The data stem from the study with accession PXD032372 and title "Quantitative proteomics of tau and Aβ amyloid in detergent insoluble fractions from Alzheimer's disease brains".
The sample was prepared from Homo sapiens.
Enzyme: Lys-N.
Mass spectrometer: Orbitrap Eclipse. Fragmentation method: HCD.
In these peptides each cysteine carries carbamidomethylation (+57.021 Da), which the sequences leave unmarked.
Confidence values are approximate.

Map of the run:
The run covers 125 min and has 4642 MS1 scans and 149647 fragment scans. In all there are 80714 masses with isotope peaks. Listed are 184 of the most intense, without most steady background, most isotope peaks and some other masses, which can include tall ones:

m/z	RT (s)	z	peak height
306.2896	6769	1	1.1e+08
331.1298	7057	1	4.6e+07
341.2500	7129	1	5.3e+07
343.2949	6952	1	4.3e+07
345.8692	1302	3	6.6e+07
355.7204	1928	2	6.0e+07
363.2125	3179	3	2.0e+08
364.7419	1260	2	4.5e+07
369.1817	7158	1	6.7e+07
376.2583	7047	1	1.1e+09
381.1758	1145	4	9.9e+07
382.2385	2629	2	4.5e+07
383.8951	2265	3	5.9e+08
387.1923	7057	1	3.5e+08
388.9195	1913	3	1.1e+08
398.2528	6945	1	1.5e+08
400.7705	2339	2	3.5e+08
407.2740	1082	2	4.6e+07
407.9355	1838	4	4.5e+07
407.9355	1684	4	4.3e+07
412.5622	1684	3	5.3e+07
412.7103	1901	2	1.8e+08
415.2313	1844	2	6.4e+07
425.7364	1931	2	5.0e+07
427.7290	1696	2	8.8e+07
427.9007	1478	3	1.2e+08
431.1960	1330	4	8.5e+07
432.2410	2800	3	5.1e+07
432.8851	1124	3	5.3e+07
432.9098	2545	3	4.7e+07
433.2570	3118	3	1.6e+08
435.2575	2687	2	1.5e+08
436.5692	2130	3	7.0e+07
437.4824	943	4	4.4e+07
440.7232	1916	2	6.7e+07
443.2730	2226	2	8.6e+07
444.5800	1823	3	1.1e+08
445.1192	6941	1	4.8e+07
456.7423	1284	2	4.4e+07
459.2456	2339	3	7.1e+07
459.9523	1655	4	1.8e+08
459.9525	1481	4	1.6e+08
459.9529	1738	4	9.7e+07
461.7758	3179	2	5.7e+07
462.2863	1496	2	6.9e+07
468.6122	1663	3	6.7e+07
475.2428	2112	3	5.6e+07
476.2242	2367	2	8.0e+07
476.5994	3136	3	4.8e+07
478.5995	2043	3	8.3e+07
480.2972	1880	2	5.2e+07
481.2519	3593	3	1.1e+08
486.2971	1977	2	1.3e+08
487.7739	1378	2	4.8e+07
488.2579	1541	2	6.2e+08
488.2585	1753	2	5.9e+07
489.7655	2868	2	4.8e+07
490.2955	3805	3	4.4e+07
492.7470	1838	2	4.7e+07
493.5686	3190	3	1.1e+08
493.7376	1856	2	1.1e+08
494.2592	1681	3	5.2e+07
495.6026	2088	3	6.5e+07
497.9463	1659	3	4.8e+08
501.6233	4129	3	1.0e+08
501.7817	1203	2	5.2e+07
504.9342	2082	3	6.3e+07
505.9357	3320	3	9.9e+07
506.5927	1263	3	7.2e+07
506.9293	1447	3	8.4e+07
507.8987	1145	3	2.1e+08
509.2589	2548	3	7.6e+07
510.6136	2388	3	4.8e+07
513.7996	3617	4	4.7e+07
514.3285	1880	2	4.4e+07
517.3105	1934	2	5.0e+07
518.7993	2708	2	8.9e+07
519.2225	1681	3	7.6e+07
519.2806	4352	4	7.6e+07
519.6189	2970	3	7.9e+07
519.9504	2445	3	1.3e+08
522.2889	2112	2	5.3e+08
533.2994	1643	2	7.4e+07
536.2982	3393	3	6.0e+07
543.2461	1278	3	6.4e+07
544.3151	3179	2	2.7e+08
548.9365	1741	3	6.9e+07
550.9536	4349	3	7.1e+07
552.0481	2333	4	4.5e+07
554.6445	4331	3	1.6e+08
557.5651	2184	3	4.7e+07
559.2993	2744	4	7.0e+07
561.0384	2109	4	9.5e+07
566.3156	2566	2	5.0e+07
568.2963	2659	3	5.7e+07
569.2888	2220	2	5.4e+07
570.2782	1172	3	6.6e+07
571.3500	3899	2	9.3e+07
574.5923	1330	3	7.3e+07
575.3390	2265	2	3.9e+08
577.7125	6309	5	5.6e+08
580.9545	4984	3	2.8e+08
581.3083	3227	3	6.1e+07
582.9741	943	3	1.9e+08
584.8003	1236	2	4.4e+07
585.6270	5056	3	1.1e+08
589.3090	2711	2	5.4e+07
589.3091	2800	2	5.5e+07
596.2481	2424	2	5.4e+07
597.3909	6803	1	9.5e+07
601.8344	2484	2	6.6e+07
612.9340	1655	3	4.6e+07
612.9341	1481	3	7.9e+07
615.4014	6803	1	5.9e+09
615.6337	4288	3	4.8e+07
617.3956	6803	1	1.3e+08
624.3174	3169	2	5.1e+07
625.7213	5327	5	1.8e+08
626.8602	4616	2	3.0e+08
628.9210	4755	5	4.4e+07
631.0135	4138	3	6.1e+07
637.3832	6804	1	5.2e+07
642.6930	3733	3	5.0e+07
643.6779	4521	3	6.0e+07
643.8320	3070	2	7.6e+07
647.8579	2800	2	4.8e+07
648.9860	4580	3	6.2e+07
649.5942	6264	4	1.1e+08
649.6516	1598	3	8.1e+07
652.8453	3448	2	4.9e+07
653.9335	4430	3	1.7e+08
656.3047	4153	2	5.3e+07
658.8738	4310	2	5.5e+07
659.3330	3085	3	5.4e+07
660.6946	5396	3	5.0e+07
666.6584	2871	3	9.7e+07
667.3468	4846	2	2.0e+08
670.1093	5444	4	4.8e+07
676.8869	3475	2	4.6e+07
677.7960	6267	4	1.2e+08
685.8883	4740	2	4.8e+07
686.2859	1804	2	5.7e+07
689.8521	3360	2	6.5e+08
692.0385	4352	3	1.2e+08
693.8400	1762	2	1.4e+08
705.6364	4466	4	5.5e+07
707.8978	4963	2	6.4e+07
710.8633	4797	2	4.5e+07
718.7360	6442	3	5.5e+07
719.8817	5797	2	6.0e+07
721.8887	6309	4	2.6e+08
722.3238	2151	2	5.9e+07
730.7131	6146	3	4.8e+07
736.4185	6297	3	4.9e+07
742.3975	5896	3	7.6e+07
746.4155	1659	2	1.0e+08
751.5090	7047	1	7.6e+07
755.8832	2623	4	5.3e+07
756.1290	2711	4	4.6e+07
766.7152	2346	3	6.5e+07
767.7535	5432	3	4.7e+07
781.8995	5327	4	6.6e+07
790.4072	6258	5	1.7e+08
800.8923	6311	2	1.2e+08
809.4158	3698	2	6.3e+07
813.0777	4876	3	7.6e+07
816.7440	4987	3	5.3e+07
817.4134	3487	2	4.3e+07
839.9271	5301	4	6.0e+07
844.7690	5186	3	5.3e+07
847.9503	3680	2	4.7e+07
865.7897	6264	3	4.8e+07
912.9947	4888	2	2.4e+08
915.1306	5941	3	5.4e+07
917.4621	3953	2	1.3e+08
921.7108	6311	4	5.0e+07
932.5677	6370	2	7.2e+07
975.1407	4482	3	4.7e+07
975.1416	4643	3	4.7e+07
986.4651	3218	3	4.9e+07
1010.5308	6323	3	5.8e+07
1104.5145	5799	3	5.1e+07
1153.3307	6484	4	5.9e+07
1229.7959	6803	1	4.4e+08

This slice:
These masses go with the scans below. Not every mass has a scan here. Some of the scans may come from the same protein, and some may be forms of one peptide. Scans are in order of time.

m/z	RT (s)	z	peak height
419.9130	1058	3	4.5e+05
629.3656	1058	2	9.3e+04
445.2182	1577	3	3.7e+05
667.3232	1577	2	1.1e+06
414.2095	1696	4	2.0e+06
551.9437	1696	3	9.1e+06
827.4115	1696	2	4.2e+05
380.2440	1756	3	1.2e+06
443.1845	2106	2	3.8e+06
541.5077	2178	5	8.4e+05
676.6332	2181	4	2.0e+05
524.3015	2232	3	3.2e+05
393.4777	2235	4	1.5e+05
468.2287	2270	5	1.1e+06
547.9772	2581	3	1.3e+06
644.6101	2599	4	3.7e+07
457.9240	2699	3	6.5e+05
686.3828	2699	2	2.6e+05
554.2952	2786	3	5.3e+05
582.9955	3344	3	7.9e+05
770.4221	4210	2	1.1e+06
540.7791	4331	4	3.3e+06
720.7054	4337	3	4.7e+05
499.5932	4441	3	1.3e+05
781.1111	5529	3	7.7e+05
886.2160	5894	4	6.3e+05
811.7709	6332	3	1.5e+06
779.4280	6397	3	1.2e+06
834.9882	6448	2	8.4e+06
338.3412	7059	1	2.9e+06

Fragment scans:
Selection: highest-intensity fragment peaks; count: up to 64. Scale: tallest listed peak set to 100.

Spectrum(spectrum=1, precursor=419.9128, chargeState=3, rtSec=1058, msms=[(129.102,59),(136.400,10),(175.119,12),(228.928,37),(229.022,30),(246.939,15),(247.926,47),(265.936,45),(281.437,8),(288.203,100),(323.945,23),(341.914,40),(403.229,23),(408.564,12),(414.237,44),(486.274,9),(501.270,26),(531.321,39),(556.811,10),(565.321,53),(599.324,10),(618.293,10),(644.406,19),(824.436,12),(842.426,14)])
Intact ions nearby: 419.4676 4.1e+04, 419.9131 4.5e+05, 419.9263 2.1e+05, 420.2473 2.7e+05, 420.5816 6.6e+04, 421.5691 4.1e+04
Peak annotations: 129.102 = b2^2; 175.119 = y1; 288.203 = y2; 403.229 = y3; 414.237 = parent-NH3^3; 501.270 = y8^2; 531.321 = y4; 556.811 = y9-NH3^2; 565.321 = y9^2; 644.406 = y5
Matches:
  KKNDQIKDLR, probability 99%

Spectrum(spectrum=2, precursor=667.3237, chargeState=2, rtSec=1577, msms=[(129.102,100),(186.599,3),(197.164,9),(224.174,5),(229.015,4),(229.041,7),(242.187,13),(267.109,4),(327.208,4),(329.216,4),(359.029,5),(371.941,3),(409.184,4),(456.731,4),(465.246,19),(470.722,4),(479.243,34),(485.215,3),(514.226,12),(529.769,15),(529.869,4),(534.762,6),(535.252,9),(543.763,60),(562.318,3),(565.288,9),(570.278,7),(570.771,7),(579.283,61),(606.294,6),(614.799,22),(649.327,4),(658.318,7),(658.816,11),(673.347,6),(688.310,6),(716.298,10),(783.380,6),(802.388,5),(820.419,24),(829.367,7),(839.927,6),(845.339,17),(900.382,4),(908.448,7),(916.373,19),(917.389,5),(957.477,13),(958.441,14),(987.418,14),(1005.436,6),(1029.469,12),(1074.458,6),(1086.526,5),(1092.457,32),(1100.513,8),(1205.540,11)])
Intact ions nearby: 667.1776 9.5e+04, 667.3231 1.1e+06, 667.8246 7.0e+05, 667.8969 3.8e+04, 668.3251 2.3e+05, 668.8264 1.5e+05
Peak annotations: 224.174 = b2-H2O; 242.187 = b2; 267.109 = int. HE; 329.216 = b3; 409.184 = int. HEAA; 479.243 = b8^2; 485.215 = int. FHEA; 514.226 = y5; 534.762 = b9-H2O^2; 535.252 = b9-NH3^2; 543.763 = b9^2; 570.278 = b10-H2O^2; 570.771 = b10-NH3^2; 579.283 = b10^2; 606.294 = b11-NH3^2; 614.799 = b11^2; 658.318 = parent-H2O^2; 658.816 = parent-NH3^2; 673.347 = b6; 820.419 = b7; 900.382 = y8-H2O; 957.477 = b8; 987.418 = y9-H2O; 1005.436 = y9; 1074.458 = y10-H2O; 1086.526 = b9; 1092.457 = y10; 1205.540 = y11
Matches:
  KLSSEQFHEAAS, probability 99%

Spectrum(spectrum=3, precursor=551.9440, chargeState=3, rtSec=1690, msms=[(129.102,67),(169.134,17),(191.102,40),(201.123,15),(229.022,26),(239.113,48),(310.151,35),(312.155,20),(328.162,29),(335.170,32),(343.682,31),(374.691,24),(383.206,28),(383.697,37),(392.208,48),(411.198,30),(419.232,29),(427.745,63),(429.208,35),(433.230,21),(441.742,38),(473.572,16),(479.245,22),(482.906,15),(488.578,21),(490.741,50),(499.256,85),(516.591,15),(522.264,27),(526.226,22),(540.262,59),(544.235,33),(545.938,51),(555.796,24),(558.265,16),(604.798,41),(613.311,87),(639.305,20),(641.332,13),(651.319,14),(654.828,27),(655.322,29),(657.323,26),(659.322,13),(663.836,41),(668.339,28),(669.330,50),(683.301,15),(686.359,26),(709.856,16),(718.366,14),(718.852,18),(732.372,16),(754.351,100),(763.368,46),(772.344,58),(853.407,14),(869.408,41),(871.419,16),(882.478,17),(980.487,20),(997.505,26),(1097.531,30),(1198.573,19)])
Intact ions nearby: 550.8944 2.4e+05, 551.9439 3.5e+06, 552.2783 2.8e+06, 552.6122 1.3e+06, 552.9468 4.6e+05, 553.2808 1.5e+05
Peak annotations: 191.102 = y2; 239.113 = int. TH; 310.151 = y3-H2O; 312.155 = int. PVD; 328.162 = y3; 335.170 = b6-NH3^2; 343.682 = b6^2; 383.206 = b7-H2O^2; 383.697 = b7-NH3^2; 392.208 = b7^2; 411.198 = y4-H2O; 429.208 = y4; 433.230 = b8-NH3^2; 441.742 = b8^2; 490.741 = b9-NH3^2; 499.256 = b9^2; 526.226 = y5-H2O; 540.262 = int. PVDID; 544.235 = y5; 545.938 = parent-H2O^3; 555.796 = b10^2; 604.798 = b11-NH3^2; 613.311 = b11^2; 639.305 = y6-H2O; 654.828 = b12-H2O^2; 655.322 = b12-NH3^2; 657.323 = y6; 663.836 = b12^2; 668.339 = b6-H2O; 669.330 = b6-NH3; 686.359 = b6; 732.372 = b13^2; 763.368 = y14^2; 772.344 = y7; 853.407 = y8-H2O; 871.419 = y8; 882.478 = b8; 980.487 = b9-NH3; 997.505 = b9
Matches:
  KGERQSPVDIDTHTA, probability 99%

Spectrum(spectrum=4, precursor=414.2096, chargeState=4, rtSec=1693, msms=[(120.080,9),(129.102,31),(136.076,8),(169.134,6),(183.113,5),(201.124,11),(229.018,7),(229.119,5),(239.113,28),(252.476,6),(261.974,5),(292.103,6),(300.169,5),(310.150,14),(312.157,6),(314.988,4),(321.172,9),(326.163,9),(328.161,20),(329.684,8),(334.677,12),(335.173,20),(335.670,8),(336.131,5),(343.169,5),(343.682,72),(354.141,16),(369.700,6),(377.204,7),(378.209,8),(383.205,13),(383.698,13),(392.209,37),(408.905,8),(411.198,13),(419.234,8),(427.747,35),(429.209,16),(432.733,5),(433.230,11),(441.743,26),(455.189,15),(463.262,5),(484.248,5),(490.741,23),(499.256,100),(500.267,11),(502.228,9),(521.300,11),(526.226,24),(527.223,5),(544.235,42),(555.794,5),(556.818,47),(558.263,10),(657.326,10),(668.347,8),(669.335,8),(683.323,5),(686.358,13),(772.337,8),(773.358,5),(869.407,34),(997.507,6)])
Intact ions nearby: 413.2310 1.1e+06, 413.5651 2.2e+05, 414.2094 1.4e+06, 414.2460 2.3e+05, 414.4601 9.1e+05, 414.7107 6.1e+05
Same neutral mass as scan 3, in a different charge state and at about the same time. Shared peaks include scan 3's b9, b9^2, b10^2, y3, y4, y5, y6 and y7.
Peak annotations: 201.124 = int. DI-CO; 229.119 = int. DI; 239.113 = int. TH; 300.169 = b5^2; 310.150 = y3-H2O; 312.157 = int. PVD; 328.161 = y3; 334.677 = b6-H2O^2; 335.173 = b6-NH3^2; 335.670 = y12^4; 336.131 = int. DTH-H2O; 343.682 = b6^2; 354.141 = int. DTH; 383.205 = b7-H2O^2; 383.698 = b7-NH3^2; 392.209 = b7^2; 411.198 = y4-H2O; 429.209 = y4; 432.733 = b8-H2O^2; 433.230 = b8-NH3^2; 441.743 = b8^2; 455.189 = int. DTHT; 490.741 = b9-NH3^2; 499.256 = b9^2; 526.226 = y5-H2O; 544.235 = y5; 555.794 = b10^2; 657.326 = y6; 668.347 = b6-H2O; 669.335 = b6-NH3; 686.358 = b6; 772.337 = y7; 997.507 = b9
Matches:
  KGERQSPVDIDTHTA, probability 99%

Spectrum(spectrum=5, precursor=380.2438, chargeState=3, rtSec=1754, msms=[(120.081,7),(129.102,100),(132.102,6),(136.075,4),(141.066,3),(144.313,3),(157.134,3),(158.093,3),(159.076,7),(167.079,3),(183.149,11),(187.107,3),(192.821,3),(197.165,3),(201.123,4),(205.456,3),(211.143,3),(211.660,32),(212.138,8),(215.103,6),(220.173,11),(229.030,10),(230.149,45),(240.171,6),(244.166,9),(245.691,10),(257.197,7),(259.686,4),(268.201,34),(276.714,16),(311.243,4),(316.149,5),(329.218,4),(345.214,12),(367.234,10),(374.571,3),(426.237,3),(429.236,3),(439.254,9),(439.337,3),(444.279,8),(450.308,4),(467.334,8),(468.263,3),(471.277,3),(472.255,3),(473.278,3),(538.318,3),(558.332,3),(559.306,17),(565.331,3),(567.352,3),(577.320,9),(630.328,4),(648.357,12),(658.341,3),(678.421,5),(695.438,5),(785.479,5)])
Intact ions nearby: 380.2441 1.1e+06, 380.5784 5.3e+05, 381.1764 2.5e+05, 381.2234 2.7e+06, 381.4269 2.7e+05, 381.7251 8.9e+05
Peak annotations: 129.102 = b2^2; 240.171 = b2-NH3; 244.166 = y2; 257.197 = b2; 316.149 = int. DVT; 329.218 = int. VTK; 345.214 = y3; 374.571 = parent-NH3^3; 429.236 = int. LDVT; 439.254 = int. PILD; 439.337 = a4; 444.279 = y4; 450.308 = b4-NH3; 467.334 = b4; 559.306 = y5; 678.421 = b6-NH3; 695.438 = b6; 785.479 = y7
Matches:
  KKPILDVTKP, probability 99%

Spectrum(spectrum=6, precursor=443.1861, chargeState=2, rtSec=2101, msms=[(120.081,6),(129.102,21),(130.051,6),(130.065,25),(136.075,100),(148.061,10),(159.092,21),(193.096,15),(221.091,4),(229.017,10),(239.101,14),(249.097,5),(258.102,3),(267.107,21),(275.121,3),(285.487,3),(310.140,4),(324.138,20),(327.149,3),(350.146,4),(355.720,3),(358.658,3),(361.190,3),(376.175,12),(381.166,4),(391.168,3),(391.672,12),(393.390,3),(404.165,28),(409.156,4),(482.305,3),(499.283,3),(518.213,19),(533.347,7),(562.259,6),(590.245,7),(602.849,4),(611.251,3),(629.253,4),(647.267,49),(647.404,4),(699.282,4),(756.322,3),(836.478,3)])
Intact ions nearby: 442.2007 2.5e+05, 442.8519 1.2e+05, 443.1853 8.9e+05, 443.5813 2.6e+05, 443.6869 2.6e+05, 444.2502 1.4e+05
Peak annotations: 130.051 = b1; 136.075 = imm Y; 159.092 = imm W; 221.091 = y2-H2O; 239.101 = y2; 249.097 = b2-H2O; 267.107 = b2; 310.140 = y5^2; 324.138 = b5^2; 376.175 = a3; 381.166 = int. HWG; 404.165 = b3; 590.245 = b4; 629.253 = b5-H2O; 647.267 = b5; 756.322 = y6
Matches:
  [+42.0106]-SHHWGYG, probability 99%

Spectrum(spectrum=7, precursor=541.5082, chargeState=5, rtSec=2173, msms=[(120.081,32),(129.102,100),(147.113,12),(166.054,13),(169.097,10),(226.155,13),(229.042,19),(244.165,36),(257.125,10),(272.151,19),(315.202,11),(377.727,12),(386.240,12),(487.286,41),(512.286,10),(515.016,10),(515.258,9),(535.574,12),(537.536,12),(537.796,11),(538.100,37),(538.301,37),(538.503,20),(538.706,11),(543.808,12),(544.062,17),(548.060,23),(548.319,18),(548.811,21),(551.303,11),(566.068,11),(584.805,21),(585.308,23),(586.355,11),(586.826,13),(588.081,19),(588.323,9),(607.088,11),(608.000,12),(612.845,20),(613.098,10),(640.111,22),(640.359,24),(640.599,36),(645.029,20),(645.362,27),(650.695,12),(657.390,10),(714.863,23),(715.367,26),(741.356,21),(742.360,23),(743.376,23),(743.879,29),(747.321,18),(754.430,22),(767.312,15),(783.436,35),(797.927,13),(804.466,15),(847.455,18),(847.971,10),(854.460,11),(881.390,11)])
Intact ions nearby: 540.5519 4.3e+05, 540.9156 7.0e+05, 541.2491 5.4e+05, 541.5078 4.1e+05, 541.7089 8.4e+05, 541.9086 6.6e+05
Peak annotations: 120.081 = b2-H2O^2; 129.102 = y1-H2O; 147.113 = y1; 226.155 = y2-H2O; 244.165 = y2; 315.202 = y3; 377.727 = y8^2; 386.240 = y4; 487.286 = y5; 538.100 = parent-NH3^5; 538.301 = parent-NH3^5 iso1; 538.503 = parent-NH3^5 iso2; 538.706 = parent-NH3^5 iso3; 548.811 = b10^2; 586.355 = y6; 588.323 = b11-H2O^2; 608.000 = b16^3; 640.359 = y7-NH3; 645.362 = b12-NH3^2; 650.695 = b17^3; 657.390 = y7; 754.430 = y21^3; 783.436 = y22^3; 804.466 = y15^2
Matches:
  KQVSGPERTIPITREEKPAVTAAPK, probability 99%

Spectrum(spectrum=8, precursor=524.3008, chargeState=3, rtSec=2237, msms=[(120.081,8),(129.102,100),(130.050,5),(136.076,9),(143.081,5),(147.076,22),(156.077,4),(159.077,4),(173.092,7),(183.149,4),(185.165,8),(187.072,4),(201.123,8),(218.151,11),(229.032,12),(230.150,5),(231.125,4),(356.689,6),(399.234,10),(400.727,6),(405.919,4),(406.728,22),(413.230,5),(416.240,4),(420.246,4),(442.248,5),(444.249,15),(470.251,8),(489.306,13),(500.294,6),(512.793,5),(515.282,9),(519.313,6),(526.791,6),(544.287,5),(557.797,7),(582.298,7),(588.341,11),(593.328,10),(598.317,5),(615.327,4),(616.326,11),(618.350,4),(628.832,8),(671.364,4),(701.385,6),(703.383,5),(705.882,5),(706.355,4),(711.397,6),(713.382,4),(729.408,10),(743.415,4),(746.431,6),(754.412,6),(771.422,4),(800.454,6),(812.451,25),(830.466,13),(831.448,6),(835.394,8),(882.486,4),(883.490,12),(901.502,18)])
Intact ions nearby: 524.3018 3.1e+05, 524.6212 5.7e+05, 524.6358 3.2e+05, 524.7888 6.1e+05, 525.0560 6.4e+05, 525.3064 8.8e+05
Peak annotations: 201.123 = y2-NH3; 218.151 = y2; 356.689 = b6^2; 413.230 = b7^2; 420.246 = y4; 470.251 = b8^2; 519.313 = y5; 526.791 = b9^2; 615.327 = b5; 618.350 = b11-NH3^2; 713.382 = y13-NH3^2; 729.408 = y7-NH3; 746.431 = y7
Matches:
  KDRQSPINIVTTKA, probability 90%

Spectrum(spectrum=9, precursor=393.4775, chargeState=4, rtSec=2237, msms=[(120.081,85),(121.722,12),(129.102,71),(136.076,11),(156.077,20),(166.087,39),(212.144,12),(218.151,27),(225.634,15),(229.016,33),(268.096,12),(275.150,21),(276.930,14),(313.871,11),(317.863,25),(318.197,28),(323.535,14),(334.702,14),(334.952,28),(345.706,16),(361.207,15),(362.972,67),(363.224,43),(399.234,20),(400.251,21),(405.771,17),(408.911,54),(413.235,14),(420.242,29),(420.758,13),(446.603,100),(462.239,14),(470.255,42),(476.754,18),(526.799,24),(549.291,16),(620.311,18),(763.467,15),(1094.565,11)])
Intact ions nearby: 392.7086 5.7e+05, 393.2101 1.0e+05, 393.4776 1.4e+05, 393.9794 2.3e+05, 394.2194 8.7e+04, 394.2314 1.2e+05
Same neutral mass as scan 8, at another charge and at about the same time. Recurring here: scan 8's b7^2, b8^2, b9^2, y2 and y4.
Peak annotations: 218.151 = y2; 413.235 = b7^2; 420.242 = y4; 470.255 = b8^2; 526.799 = b9^2
Matches:
  KDRQSPINIVTTKA, probability 90%

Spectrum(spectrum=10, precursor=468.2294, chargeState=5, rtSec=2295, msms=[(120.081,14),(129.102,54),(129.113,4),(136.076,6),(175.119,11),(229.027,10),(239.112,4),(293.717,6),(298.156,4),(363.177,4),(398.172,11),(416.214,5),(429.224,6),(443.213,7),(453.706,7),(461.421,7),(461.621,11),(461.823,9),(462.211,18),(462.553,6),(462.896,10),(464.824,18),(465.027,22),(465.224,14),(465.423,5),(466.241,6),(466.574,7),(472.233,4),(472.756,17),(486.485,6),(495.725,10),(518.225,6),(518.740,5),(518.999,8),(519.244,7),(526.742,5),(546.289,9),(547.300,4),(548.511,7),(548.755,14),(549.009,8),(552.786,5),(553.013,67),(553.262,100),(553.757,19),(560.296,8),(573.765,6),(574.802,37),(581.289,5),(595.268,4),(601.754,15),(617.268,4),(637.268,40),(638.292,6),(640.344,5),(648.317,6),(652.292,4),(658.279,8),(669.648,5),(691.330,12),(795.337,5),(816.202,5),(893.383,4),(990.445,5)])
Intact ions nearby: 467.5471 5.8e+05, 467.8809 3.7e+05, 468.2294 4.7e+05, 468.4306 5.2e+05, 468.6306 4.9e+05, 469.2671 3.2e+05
Peak annotations: 120.081 = imm F; 129.113 = imm R; 175.119 = y1; 416.214 = y6^2; 429.224 = y10^3; 453.706 = b7-NH3^2; 462.211 = b7^2; 464.824 = parent-NH3^5; 465.027 = parent-NH3^5 iso1; 465.224 = parent-NH3^5 iso2; 465.423 = parent-NH3^5 iso3; 472.233 = y11^3; 472.756 = y7^2; 518.225 = b8-NH3^2; 526.742 = b8^2; 546.289 = y8^2; 553.262 = y13^3; 574.802 = y9^2; 595.268 = b9^2; 648.317 = y15^3; 691.330 = y16^3
Matches:
  KHEERQDEHGFISREFHR, probability 99%

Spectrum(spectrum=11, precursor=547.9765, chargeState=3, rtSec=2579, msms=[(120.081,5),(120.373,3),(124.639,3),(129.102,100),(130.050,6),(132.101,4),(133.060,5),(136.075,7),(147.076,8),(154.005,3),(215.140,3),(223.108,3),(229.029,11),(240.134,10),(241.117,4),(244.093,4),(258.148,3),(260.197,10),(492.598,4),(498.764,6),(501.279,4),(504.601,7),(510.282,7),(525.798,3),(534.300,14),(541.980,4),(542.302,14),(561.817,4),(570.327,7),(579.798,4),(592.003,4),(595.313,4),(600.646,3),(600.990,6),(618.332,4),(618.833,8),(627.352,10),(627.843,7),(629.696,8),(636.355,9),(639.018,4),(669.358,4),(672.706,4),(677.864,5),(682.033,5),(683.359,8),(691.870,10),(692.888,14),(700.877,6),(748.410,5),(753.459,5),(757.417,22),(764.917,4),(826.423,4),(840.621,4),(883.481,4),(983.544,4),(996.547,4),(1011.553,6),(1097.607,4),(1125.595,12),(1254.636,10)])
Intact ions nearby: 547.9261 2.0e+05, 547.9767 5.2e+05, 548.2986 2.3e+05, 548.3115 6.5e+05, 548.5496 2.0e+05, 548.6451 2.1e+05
Peak annotations: 132.101 = y1; 240.134 = b2-H2O; 241.117 = b2-NH3; 258.148 = b2; 260.197 = y2; 541.980 = parent-H2O^3; 542.302 = parent-NH3^3; 561.817 = b9-NH3^2; 570.327 = b9^2; 618.332 = b10-H2O^2; 618.833 = b10-NH3^2; 627.352 = b10^2; 627.843 = y10-NH3^2; 636.355 = y10^2; 683.359 = b11-NH3^2; 691.870 = b11^2; 692.888 = y11^2; 748.410 = y12-H2O^2; 757.417 = y12^2
Matches:
  KEILRLQEENEKL, probability 99%

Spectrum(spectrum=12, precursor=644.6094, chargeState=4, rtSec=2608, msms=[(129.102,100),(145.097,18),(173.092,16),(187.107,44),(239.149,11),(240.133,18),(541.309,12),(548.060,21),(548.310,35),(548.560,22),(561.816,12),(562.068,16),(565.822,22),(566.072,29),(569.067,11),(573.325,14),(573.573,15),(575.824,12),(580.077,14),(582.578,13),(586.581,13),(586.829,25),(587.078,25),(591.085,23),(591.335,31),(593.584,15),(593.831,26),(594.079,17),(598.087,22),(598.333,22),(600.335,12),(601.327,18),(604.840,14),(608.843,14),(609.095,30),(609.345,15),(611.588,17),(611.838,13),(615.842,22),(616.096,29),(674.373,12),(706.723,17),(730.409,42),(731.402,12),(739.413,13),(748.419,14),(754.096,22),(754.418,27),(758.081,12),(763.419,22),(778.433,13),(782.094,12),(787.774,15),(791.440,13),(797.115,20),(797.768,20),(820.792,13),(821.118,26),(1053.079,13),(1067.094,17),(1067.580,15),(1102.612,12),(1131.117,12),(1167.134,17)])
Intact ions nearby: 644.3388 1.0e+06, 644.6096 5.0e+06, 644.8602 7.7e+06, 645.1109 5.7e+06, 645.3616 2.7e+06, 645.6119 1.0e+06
Peak annotations: 187.107 = y2; 239.149 = b2-H2O; 240.133 = b2-NH3; 575.824 = y11-H2O^2; 706.723 = b19^3; 731.402 = y14-H2O^2; 797.115 = b22^3; 820.792 = b23^3; 1067.094 = y20^2
Matches:
  KQVSGPERTIPITREEKPAVTAAP, probability 60%
  something else, probability 40%

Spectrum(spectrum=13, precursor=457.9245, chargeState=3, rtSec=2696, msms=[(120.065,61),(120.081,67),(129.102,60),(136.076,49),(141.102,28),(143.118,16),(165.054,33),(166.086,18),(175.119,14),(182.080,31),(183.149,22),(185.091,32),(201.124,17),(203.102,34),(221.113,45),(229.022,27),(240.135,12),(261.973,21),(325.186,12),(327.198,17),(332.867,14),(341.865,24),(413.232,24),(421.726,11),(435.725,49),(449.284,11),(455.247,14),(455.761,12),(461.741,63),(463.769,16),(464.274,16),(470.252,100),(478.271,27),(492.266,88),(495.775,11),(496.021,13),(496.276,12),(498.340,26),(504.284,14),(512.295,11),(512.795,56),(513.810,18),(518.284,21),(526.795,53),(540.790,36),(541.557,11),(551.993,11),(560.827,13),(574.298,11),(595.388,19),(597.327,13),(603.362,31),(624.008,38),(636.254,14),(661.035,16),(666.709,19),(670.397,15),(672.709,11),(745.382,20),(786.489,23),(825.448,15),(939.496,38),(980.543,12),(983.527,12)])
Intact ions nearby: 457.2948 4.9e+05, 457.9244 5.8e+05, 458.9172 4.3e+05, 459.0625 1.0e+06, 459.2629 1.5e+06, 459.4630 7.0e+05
Compared with scan 8, this peptide measures about 199.13 Da lighter. Recurring here: that scan's b7^2, b8^2 and b9^2. Moved by the same mass: that scan's y4 to 221.113 (y2 here).
Peak annotations: 120.065 = y1; 203.102 = y2-H2O; 221.113 = y2; 325.186 = int. PIN; 413.232 = b7^2; 461.741 = b8-NH3^2; 470.252 = b8^2; 518.284 = b9-NH3^2; 526.795 = b9^2; 939.496 = b8
Matches:
  KDRQSPINIVTT, probability 90%

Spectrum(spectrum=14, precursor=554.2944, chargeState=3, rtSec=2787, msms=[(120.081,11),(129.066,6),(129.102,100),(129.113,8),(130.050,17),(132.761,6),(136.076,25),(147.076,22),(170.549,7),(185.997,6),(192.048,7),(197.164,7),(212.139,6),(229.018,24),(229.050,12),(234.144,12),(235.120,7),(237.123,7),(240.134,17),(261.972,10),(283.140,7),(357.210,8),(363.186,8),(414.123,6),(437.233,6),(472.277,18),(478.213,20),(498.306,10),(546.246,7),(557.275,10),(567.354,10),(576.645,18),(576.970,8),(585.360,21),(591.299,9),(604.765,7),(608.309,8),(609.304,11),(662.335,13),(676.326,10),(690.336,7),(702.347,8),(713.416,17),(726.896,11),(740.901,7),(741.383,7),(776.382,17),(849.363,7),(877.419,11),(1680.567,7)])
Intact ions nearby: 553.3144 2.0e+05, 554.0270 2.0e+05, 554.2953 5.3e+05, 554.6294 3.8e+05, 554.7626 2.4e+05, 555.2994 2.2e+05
Peak annotations: 212.139 = b2-H2O; 234.144 = y2; 357.210 = b6^2; 363.186 = y3; 472.277 = b4; 478.213 = y4; 567.354 = b5-H2O; 585.360 = b5; 591.299 = y5; 662.335 = y6; 713.416 = b6; 776.382 = y7; 877.419 = y8
Matches:
  KTIEIQATNALDEKS, probability 99%

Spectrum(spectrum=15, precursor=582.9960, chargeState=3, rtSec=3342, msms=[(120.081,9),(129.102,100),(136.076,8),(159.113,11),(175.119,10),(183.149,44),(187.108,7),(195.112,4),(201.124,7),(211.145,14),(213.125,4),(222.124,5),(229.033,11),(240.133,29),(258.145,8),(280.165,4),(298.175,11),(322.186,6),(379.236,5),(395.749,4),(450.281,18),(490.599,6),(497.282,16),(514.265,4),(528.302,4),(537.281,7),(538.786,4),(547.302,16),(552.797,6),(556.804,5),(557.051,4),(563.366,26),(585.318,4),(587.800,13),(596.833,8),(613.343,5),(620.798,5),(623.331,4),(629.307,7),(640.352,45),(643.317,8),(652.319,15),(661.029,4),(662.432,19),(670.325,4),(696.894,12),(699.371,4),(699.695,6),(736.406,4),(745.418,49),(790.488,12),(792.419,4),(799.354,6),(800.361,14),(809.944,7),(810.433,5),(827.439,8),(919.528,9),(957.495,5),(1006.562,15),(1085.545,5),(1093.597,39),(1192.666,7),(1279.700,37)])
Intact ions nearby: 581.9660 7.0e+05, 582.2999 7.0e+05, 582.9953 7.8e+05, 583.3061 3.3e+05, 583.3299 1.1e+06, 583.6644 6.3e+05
Peak annotations: 120.081 = imm F; 159.113 = int. SV-CO; 175.119 = y1; 183.149 = int. PI-CO; 187.108 = int. SV; 201.124 = int. IS; 211.145 = int. PI; 240.133 = b2-H2O; 258.145 = b2; 280.165 = int. PIS-H2O; 298.175 = int. PIS; 322.186 = y2; 395.749 = y6^2; 450.281 = y3; 497.282 = y13^3; 538.786 = y9-NH3^2; 547.302 = y9^2; 563.366 = y4; 596.833 = y10^2; 640.352 = y11^2; 662.432 = y5; 696.894 = y12^2; 736.406 = y13-H2O^2; 745.418 = y13^2; 790.488 = y6; 809.944 = y14^2; 810.433 = b8-H2O; 919.528 = y7; 957.495 = b9; 1006.562 = y8; 1085.545 = b10; 1093.597 = y9; 1192.666 = y10; 1279.700 = y11
Matches:
  KEPISVSSEQVLKFR, probability 99%

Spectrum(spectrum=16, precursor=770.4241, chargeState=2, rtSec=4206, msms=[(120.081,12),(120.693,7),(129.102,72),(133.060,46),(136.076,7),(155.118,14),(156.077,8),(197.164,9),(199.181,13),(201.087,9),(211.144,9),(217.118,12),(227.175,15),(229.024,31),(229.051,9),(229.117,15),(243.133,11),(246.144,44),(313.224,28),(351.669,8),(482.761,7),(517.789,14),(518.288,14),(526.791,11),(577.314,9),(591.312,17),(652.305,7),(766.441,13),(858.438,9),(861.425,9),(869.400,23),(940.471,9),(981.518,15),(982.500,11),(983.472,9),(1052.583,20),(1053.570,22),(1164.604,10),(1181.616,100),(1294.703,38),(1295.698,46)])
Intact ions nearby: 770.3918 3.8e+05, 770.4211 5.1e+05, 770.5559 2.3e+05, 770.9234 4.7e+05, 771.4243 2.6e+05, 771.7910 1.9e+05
Peak annotations: 133.060 = y1; 199.181 = int. LL-CO; 201.087 = int. AE; 211.144 = int. PL; 227.175 = int. LL; 229.117 = y2-NH3; 243.133 = int. EL; 246.144 = y2; 313.224 = b3; 482.761 = b10-NH3^2; 517.789 = b11-H2O^2; 518.288 = b11-H2O^2 iso1; 526.791 = b11^2; 591.312 = b12^2; 766.441 = b7; 1052.583 = b11; 1164.604 = b12-NH3; 1181.616 = b12; 1294.703 = b13; 1295.698 = b13 iso1
Matches:
  KLAPLNEGGTAELLN, probability 99%

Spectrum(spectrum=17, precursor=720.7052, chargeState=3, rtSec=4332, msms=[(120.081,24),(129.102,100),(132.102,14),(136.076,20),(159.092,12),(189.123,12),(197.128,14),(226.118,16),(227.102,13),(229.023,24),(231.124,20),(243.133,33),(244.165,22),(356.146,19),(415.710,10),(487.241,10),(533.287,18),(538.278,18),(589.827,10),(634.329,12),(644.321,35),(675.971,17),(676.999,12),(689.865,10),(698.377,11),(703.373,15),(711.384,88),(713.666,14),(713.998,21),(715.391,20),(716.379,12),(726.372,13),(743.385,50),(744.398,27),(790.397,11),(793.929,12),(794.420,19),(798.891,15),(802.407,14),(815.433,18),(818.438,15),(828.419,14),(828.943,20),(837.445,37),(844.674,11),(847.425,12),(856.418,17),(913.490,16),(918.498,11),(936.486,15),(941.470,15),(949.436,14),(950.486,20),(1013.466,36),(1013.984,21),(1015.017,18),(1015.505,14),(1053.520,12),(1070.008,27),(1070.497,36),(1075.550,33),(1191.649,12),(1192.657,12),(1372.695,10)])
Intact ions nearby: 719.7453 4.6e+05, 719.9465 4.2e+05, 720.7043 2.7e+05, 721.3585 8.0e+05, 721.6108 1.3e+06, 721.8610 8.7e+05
Peak annotations: 120.081 = imm F; 132.102 = y1; 226.118 = b2-H2O; 227.102 = b2-NH3; 243.133 = y2-H2O; 356.146 = int. PEE; 415.710 = b7-NH3^2; 487.241 = y4; 538.278 = b9^2; 634.329 = b5; 711.384 = b12-H2O^2; 715.391 = b6-H2O; 716.379 = b6-NH3; 793.929 = b13^2; 798.891 = y14-NH3^2; 837.445 = b14^2; 941.470 = b16-H2O^2; 950.486 = b16^2; 1015.017 = b17^2; 1075.550 = b9
Matches:
  KDRFSVNLDVKHFSPEEL, probability 90%

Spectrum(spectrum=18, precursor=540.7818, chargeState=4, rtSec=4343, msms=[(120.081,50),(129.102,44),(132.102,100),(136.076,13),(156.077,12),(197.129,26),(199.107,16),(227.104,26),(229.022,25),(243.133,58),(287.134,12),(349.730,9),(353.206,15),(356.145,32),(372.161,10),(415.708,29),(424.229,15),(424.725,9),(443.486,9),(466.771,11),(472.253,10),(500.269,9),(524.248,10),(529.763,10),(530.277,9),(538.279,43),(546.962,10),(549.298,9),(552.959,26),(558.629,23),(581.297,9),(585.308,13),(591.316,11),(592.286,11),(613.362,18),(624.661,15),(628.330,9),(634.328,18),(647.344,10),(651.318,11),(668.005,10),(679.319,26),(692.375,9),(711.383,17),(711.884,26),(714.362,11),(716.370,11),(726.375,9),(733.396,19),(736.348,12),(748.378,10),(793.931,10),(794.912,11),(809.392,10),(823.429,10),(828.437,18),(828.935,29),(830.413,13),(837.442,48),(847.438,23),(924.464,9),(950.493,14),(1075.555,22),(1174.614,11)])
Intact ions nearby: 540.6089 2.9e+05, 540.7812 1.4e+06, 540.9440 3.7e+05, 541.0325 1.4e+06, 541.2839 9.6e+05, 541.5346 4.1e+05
Same neutral mass as scan 17, in a different charge state and at about the same time. Shared peaks include that scan's b5, b9, b9^2, b13^2, b14^2, b16^2 and y1.
Peak annotations: 120.081 = imm F; 132.102 = y1; 227.104 = b2-NH3; 243.133 = y2-H2O; 356.145 = int. PEE; 415.708 = b7-NH3^2; 424.229 = b7^2; 472.253 = b8-NH3^2; 529.763 = b9-NH3^2; 530.277 = b4-NH3; 538.279 = b9^2; 558.629 = b14^3; 592.286 = y10-NH3^2; 634.328 = b5; 711.383 = b12-H2O^2; 711.884 = b12-NH3^2; 714.362 = y12^2; 716.370 = b6-NH3; 733.396 = b6; 793.931 = b13^2; 828.437 = b14-H2O^2; 828.935 = b14-NH3^2; 830.413 = b7-NH3; 837.442 = b14^2; 847.438 = b7; 950.493 = b16^2; 1075.555 = b9; 1174.614 = b10
Matches:
  KDRFSVNLDVKHFSPEEL, probability 99%

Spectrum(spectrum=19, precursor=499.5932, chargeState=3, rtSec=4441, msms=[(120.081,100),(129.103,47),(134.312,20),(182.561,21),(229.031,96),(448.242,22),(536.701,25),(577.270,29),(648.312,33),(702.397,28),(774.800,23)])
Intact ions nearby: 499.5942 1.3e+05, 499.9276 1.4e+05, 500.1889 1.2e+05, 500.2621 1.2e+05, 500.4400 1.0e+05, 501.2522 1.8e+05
Peak annotations: 120.081 = imm F; 448.242 = y3; 577.270 = y4; 648.312 = y5; 702.397 = b6
Matches:
  KLNFQAFAELCR, probability 90%

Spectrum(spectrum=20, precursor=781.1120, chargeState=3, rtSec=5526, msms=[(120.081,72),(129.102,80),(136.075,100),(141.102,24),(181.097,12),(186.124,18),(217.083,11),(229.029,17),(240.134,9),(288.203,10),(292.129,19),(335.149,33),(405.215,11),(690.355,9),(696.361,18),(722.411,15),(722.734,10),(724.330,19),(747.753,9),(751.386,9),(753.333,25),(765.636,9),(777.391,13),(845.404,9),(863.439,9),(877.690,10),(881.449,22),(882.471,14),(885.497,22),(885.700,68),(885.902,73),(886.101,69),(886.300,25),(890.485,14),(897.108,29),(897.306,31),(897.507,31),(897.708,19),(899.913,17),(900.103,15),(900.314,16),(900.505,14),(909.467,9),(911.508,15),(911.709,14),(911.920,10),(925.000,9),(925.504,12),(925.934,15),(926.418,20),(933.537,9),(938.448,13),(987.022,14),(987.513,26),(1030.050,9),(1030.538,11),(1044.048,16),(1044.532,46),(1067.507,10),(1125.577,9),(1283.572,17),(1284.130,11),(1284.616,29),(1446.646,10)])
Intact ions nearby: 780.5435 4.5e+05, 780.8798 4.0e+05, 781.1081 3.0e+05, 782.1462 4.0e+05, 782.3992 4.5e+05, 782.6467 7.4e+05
Peak annotations: nothing assigned
Matches: no peptide assigned

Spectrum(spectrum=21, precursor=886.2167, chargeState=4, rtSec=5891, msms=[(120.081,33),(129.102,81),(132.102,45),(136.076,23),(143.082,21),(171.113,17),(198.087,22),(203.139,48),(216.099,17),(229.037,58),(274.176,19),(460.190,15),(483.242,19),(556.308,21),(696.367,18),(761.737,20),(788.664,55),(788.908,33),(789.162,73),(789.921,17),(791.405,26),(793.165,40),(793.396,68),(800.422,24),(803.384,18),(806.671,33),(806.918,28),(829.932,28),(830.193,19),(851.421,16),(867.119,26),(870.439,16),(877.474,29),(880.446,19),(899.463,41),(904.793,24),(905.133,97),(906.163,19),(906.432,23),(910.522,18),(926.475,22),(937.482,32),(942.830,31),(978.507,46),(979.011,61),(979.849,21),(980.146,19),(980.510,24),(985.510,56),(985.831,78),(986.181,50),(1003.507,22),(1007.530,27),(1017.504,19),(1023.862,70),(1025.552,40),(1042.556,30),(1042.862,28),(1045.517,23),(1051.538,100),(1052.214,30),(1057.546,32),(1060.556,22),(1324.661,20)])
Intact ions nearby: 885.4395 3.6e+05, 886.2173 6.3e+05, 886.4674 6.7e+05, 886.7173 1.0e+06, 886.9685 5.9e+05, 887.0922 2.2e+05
Peak annotations: 120.081 = imm F; 132.102 = y1; 203.139 = y2; 274.176 = y3; 556.308 = b5; 761.737 = b20^3; 904.793 = b24^3; 910.522 = b8; 978.507 = b17^2; 979.011 = b17^2 iso1; 985.510 = b26^3; 1025.552 = b9; 1042.556 = b18^2; 1324.661 = b12
Matches:
  KALQDLQLDQGNQKDFIKAQDLSNLENTVAAL, probability 90%

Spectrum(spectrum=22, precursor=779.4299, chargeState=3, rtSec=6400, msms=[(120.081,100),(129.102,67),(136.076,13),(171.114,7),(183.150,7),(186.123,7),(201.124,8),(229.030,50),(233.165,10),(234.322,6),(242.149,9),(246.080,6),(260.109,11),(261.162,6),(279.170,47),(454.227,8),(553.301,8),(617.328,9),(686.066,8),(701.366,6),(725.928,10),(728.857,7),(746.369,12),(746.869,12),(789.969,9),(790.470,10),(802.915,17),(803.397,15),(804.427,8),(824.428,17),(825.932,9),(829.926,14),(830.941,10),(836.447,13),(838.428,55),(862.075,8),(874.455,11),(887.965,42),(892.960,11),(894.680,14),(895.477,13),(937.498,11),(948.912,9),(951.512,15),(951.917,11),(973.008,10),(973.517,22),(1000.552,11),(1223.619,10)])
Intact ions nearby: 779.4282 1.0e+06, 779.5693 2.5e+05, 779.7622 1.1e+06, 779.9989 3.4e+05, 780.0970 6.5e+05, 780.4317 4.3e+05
Peak annotations: 120.081 = imm F; 136.076 = imm Y; 242.149 = int. GLA; 261.162 = y2-H2O; 279.170 = y2; 553.301 = int. PDGLAV; 746.369 = b14^2; 746.869 = b14^2 iso1; 802.915 = b15^2; 829.926 = b16-NH3^2; 838.428 = b16^2; 887.965 = b17^2; 973.008 = b19^2; 973.517 = b19^2 iso1
Matches:
  KYGDFGKAVQQPDGLAVLGIFL, probability 90%

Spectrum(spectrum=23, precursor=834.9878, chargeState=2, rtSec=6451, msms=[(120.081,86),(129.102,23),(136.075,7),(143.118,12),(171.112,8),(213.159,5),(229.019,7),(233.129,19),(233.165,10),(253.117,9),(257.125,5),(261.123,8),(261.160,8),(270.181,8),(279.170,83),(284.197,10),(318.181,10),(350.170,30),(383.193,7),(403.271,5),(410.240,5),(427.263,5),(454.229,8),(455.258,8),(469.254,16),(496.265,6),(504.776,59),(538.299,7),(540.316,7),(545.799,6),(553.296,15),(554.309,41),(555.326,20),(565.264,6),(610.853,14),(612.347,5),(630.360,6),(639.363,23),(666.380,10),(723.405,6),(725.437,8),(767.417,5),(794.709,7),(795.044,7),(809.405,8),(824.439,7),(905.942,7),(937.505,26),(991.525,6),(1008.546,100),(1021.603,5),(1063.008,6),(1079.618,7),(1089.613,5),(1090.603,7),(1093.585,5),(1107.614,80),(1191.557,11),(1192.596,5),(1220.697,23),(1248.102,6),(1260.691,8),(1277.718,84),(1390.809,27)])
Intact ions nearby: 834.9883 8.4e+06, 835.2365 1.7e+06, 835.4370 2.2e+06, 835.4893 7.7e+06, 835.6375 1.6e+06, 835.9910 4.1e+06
Compared with scan 22, the neutral mass is about 667.31 Da lighter. Recurring here: scan 22's y2. Moved by the same mass, divided by the ion's charge: that scan's b15^2 to 469.254 (b9^2 here), b16^2 to 504.776 (b10^2 here), b17^2 to 554.309 (b11^2 here), b19^2 to 639.363 (b13^2 here).
Peak annotations: 120.081 = imm F; 143.118 = int. AV-CO; 171.112 = int. AV; 213.159 = int. VL; 257.125 = int. QQ; 261.160 = y2-H2O; 270.181 = int. VLG; 279.170 = y2; 284.197 = int. LAV; 318.181 = int. GIF; 383.193 = int. PDGL; 410.240 = b4-NH3; 427.263 = b4; 454.229 = int. PDGLA; 469.254 = b9^2; 496.265 = b10-NH3^2; 504.776 = b10^2; 538.299 = b5-NH3; 545.799 = b11-NH3^2; 553.296 = int. PDGLAV; 554.309 = b11^2; 555.326 = b5; 610.853 = b12^2; 630.360 = b13-H2O^2; 639.363 = b13^2; 937.505 = b9; 991.525 = b10-NH3; 1008.546 = b10; 1079.618 = a11; 1089.613 = b11-H2O; 1107.614 = b11; 1220.697 = b12; 1260.691 = b13-NH3; 1277.718 = b13; 1390.809 = b14
Matches:
  KAVQQPDGLAVLGIFL, probability 99%

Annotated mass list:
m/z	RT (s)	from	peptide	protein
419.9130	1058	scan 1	KKNDQIKDLR	LZTFL1
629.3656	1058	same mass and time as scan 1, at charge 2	KKNDQIKDLR	LZTFL1
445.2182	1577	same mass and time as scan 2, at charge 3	KLSSEQFHEAAS	CHCHD6
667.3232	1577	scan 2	KLSSEQFHEAAS	CHCHD6
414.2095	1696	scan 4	KGERQSPVDIDTHTA	CA2
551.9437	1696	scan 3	KGERQSPVDIDTHTA	CA2
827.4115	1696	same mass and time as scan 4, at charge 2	KGERQSPVDIDTHTA	CA2
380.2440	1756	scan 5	KKPILDVTKP	LZTFL1
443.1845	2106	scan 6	[+42.0106]-SHHWGYG	CA2
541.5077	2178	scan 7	KQVSGPERTIPITREEKPAVTAAPK	CRYAB
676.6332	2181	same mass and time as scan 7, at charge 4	KQVSGPERTIPITREEKPAVTAAPK	CRYAB
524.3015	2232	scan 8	KDRQSPINIVTTKA	CA4
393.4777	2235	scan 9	KDRQSPINIVTTKA	CA4
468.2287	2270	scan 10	KHEERQDEHGFISREFHR	CRYAB
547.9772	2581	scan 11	KEILRLQEENEKL	LZTFL1
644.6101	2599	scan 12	KQVSGPERTIPITREEKPAVTAAP (uncertain)	CRYAB, if the peptide is right
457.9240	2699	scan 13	KDRQSPINIVTT	CA4
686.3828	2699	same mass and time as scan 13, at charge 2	KDRQSPINIVTT	CA4
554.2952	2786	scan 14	KTIEIQATNALDEKS	LZTFL1
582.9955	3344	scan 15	KEPISVSSEQVLKFR	CA2
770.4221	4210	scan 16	KLAPLNEGGTAELLN	LZTFL1
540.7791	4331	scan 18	KDRFSVNLDVKHFSPEEL	CRYAB
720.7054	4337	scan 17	KDRFSVNLDVKHFSPEEL	CRYAB
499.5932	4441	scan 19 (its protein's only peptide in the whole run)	KLNFQAFAELCR	ITPK1 (rests on one peptide)
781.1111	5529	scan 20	unlabelled	-
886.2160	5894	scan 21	KALQDLQLDQGNQKDFIKAQDLSNLENTVAAL	LZTFL1
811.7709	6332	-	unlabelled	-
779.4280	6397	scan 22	KYGDFGKAVQQPDGLAVLGIFL	CA2
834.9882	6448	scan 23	KAVQQPDGLAVLGIFL	CA2
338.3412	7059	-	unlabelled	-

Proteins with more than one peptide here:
- Scans 1, 5, 11, 14, 16 and 21: 6 peptides of Leucine zipper transcription factor-like protein 1 (LZTFL1, Q9NQ48). These scans cover residues 127-164, 169-183, 187-218 and 280-289 of its 299 residues.
- Scans 3, 4, 6, 15, 22 and 23: 5 peptides of Carbonic anhydrase 2 (CA2, P00918). These scans cover residues 2-8, 24-38, 126-147 and 212-226 of its 260 residues.
- Scans 7, 10, 17 and 18: 3 peptides of Alpha-crystallin B chain (CRYAB, P02511). These scans cover residues 72-89, 103-120 and 150-174 of its 175 residues. Scan 12 may belong here too.
- Scans 8, 9 and 13: 2 peptides of Carbonic anhydrase 4 (CA4, P22748). These scans cover residues 48-61 of its 312 residues.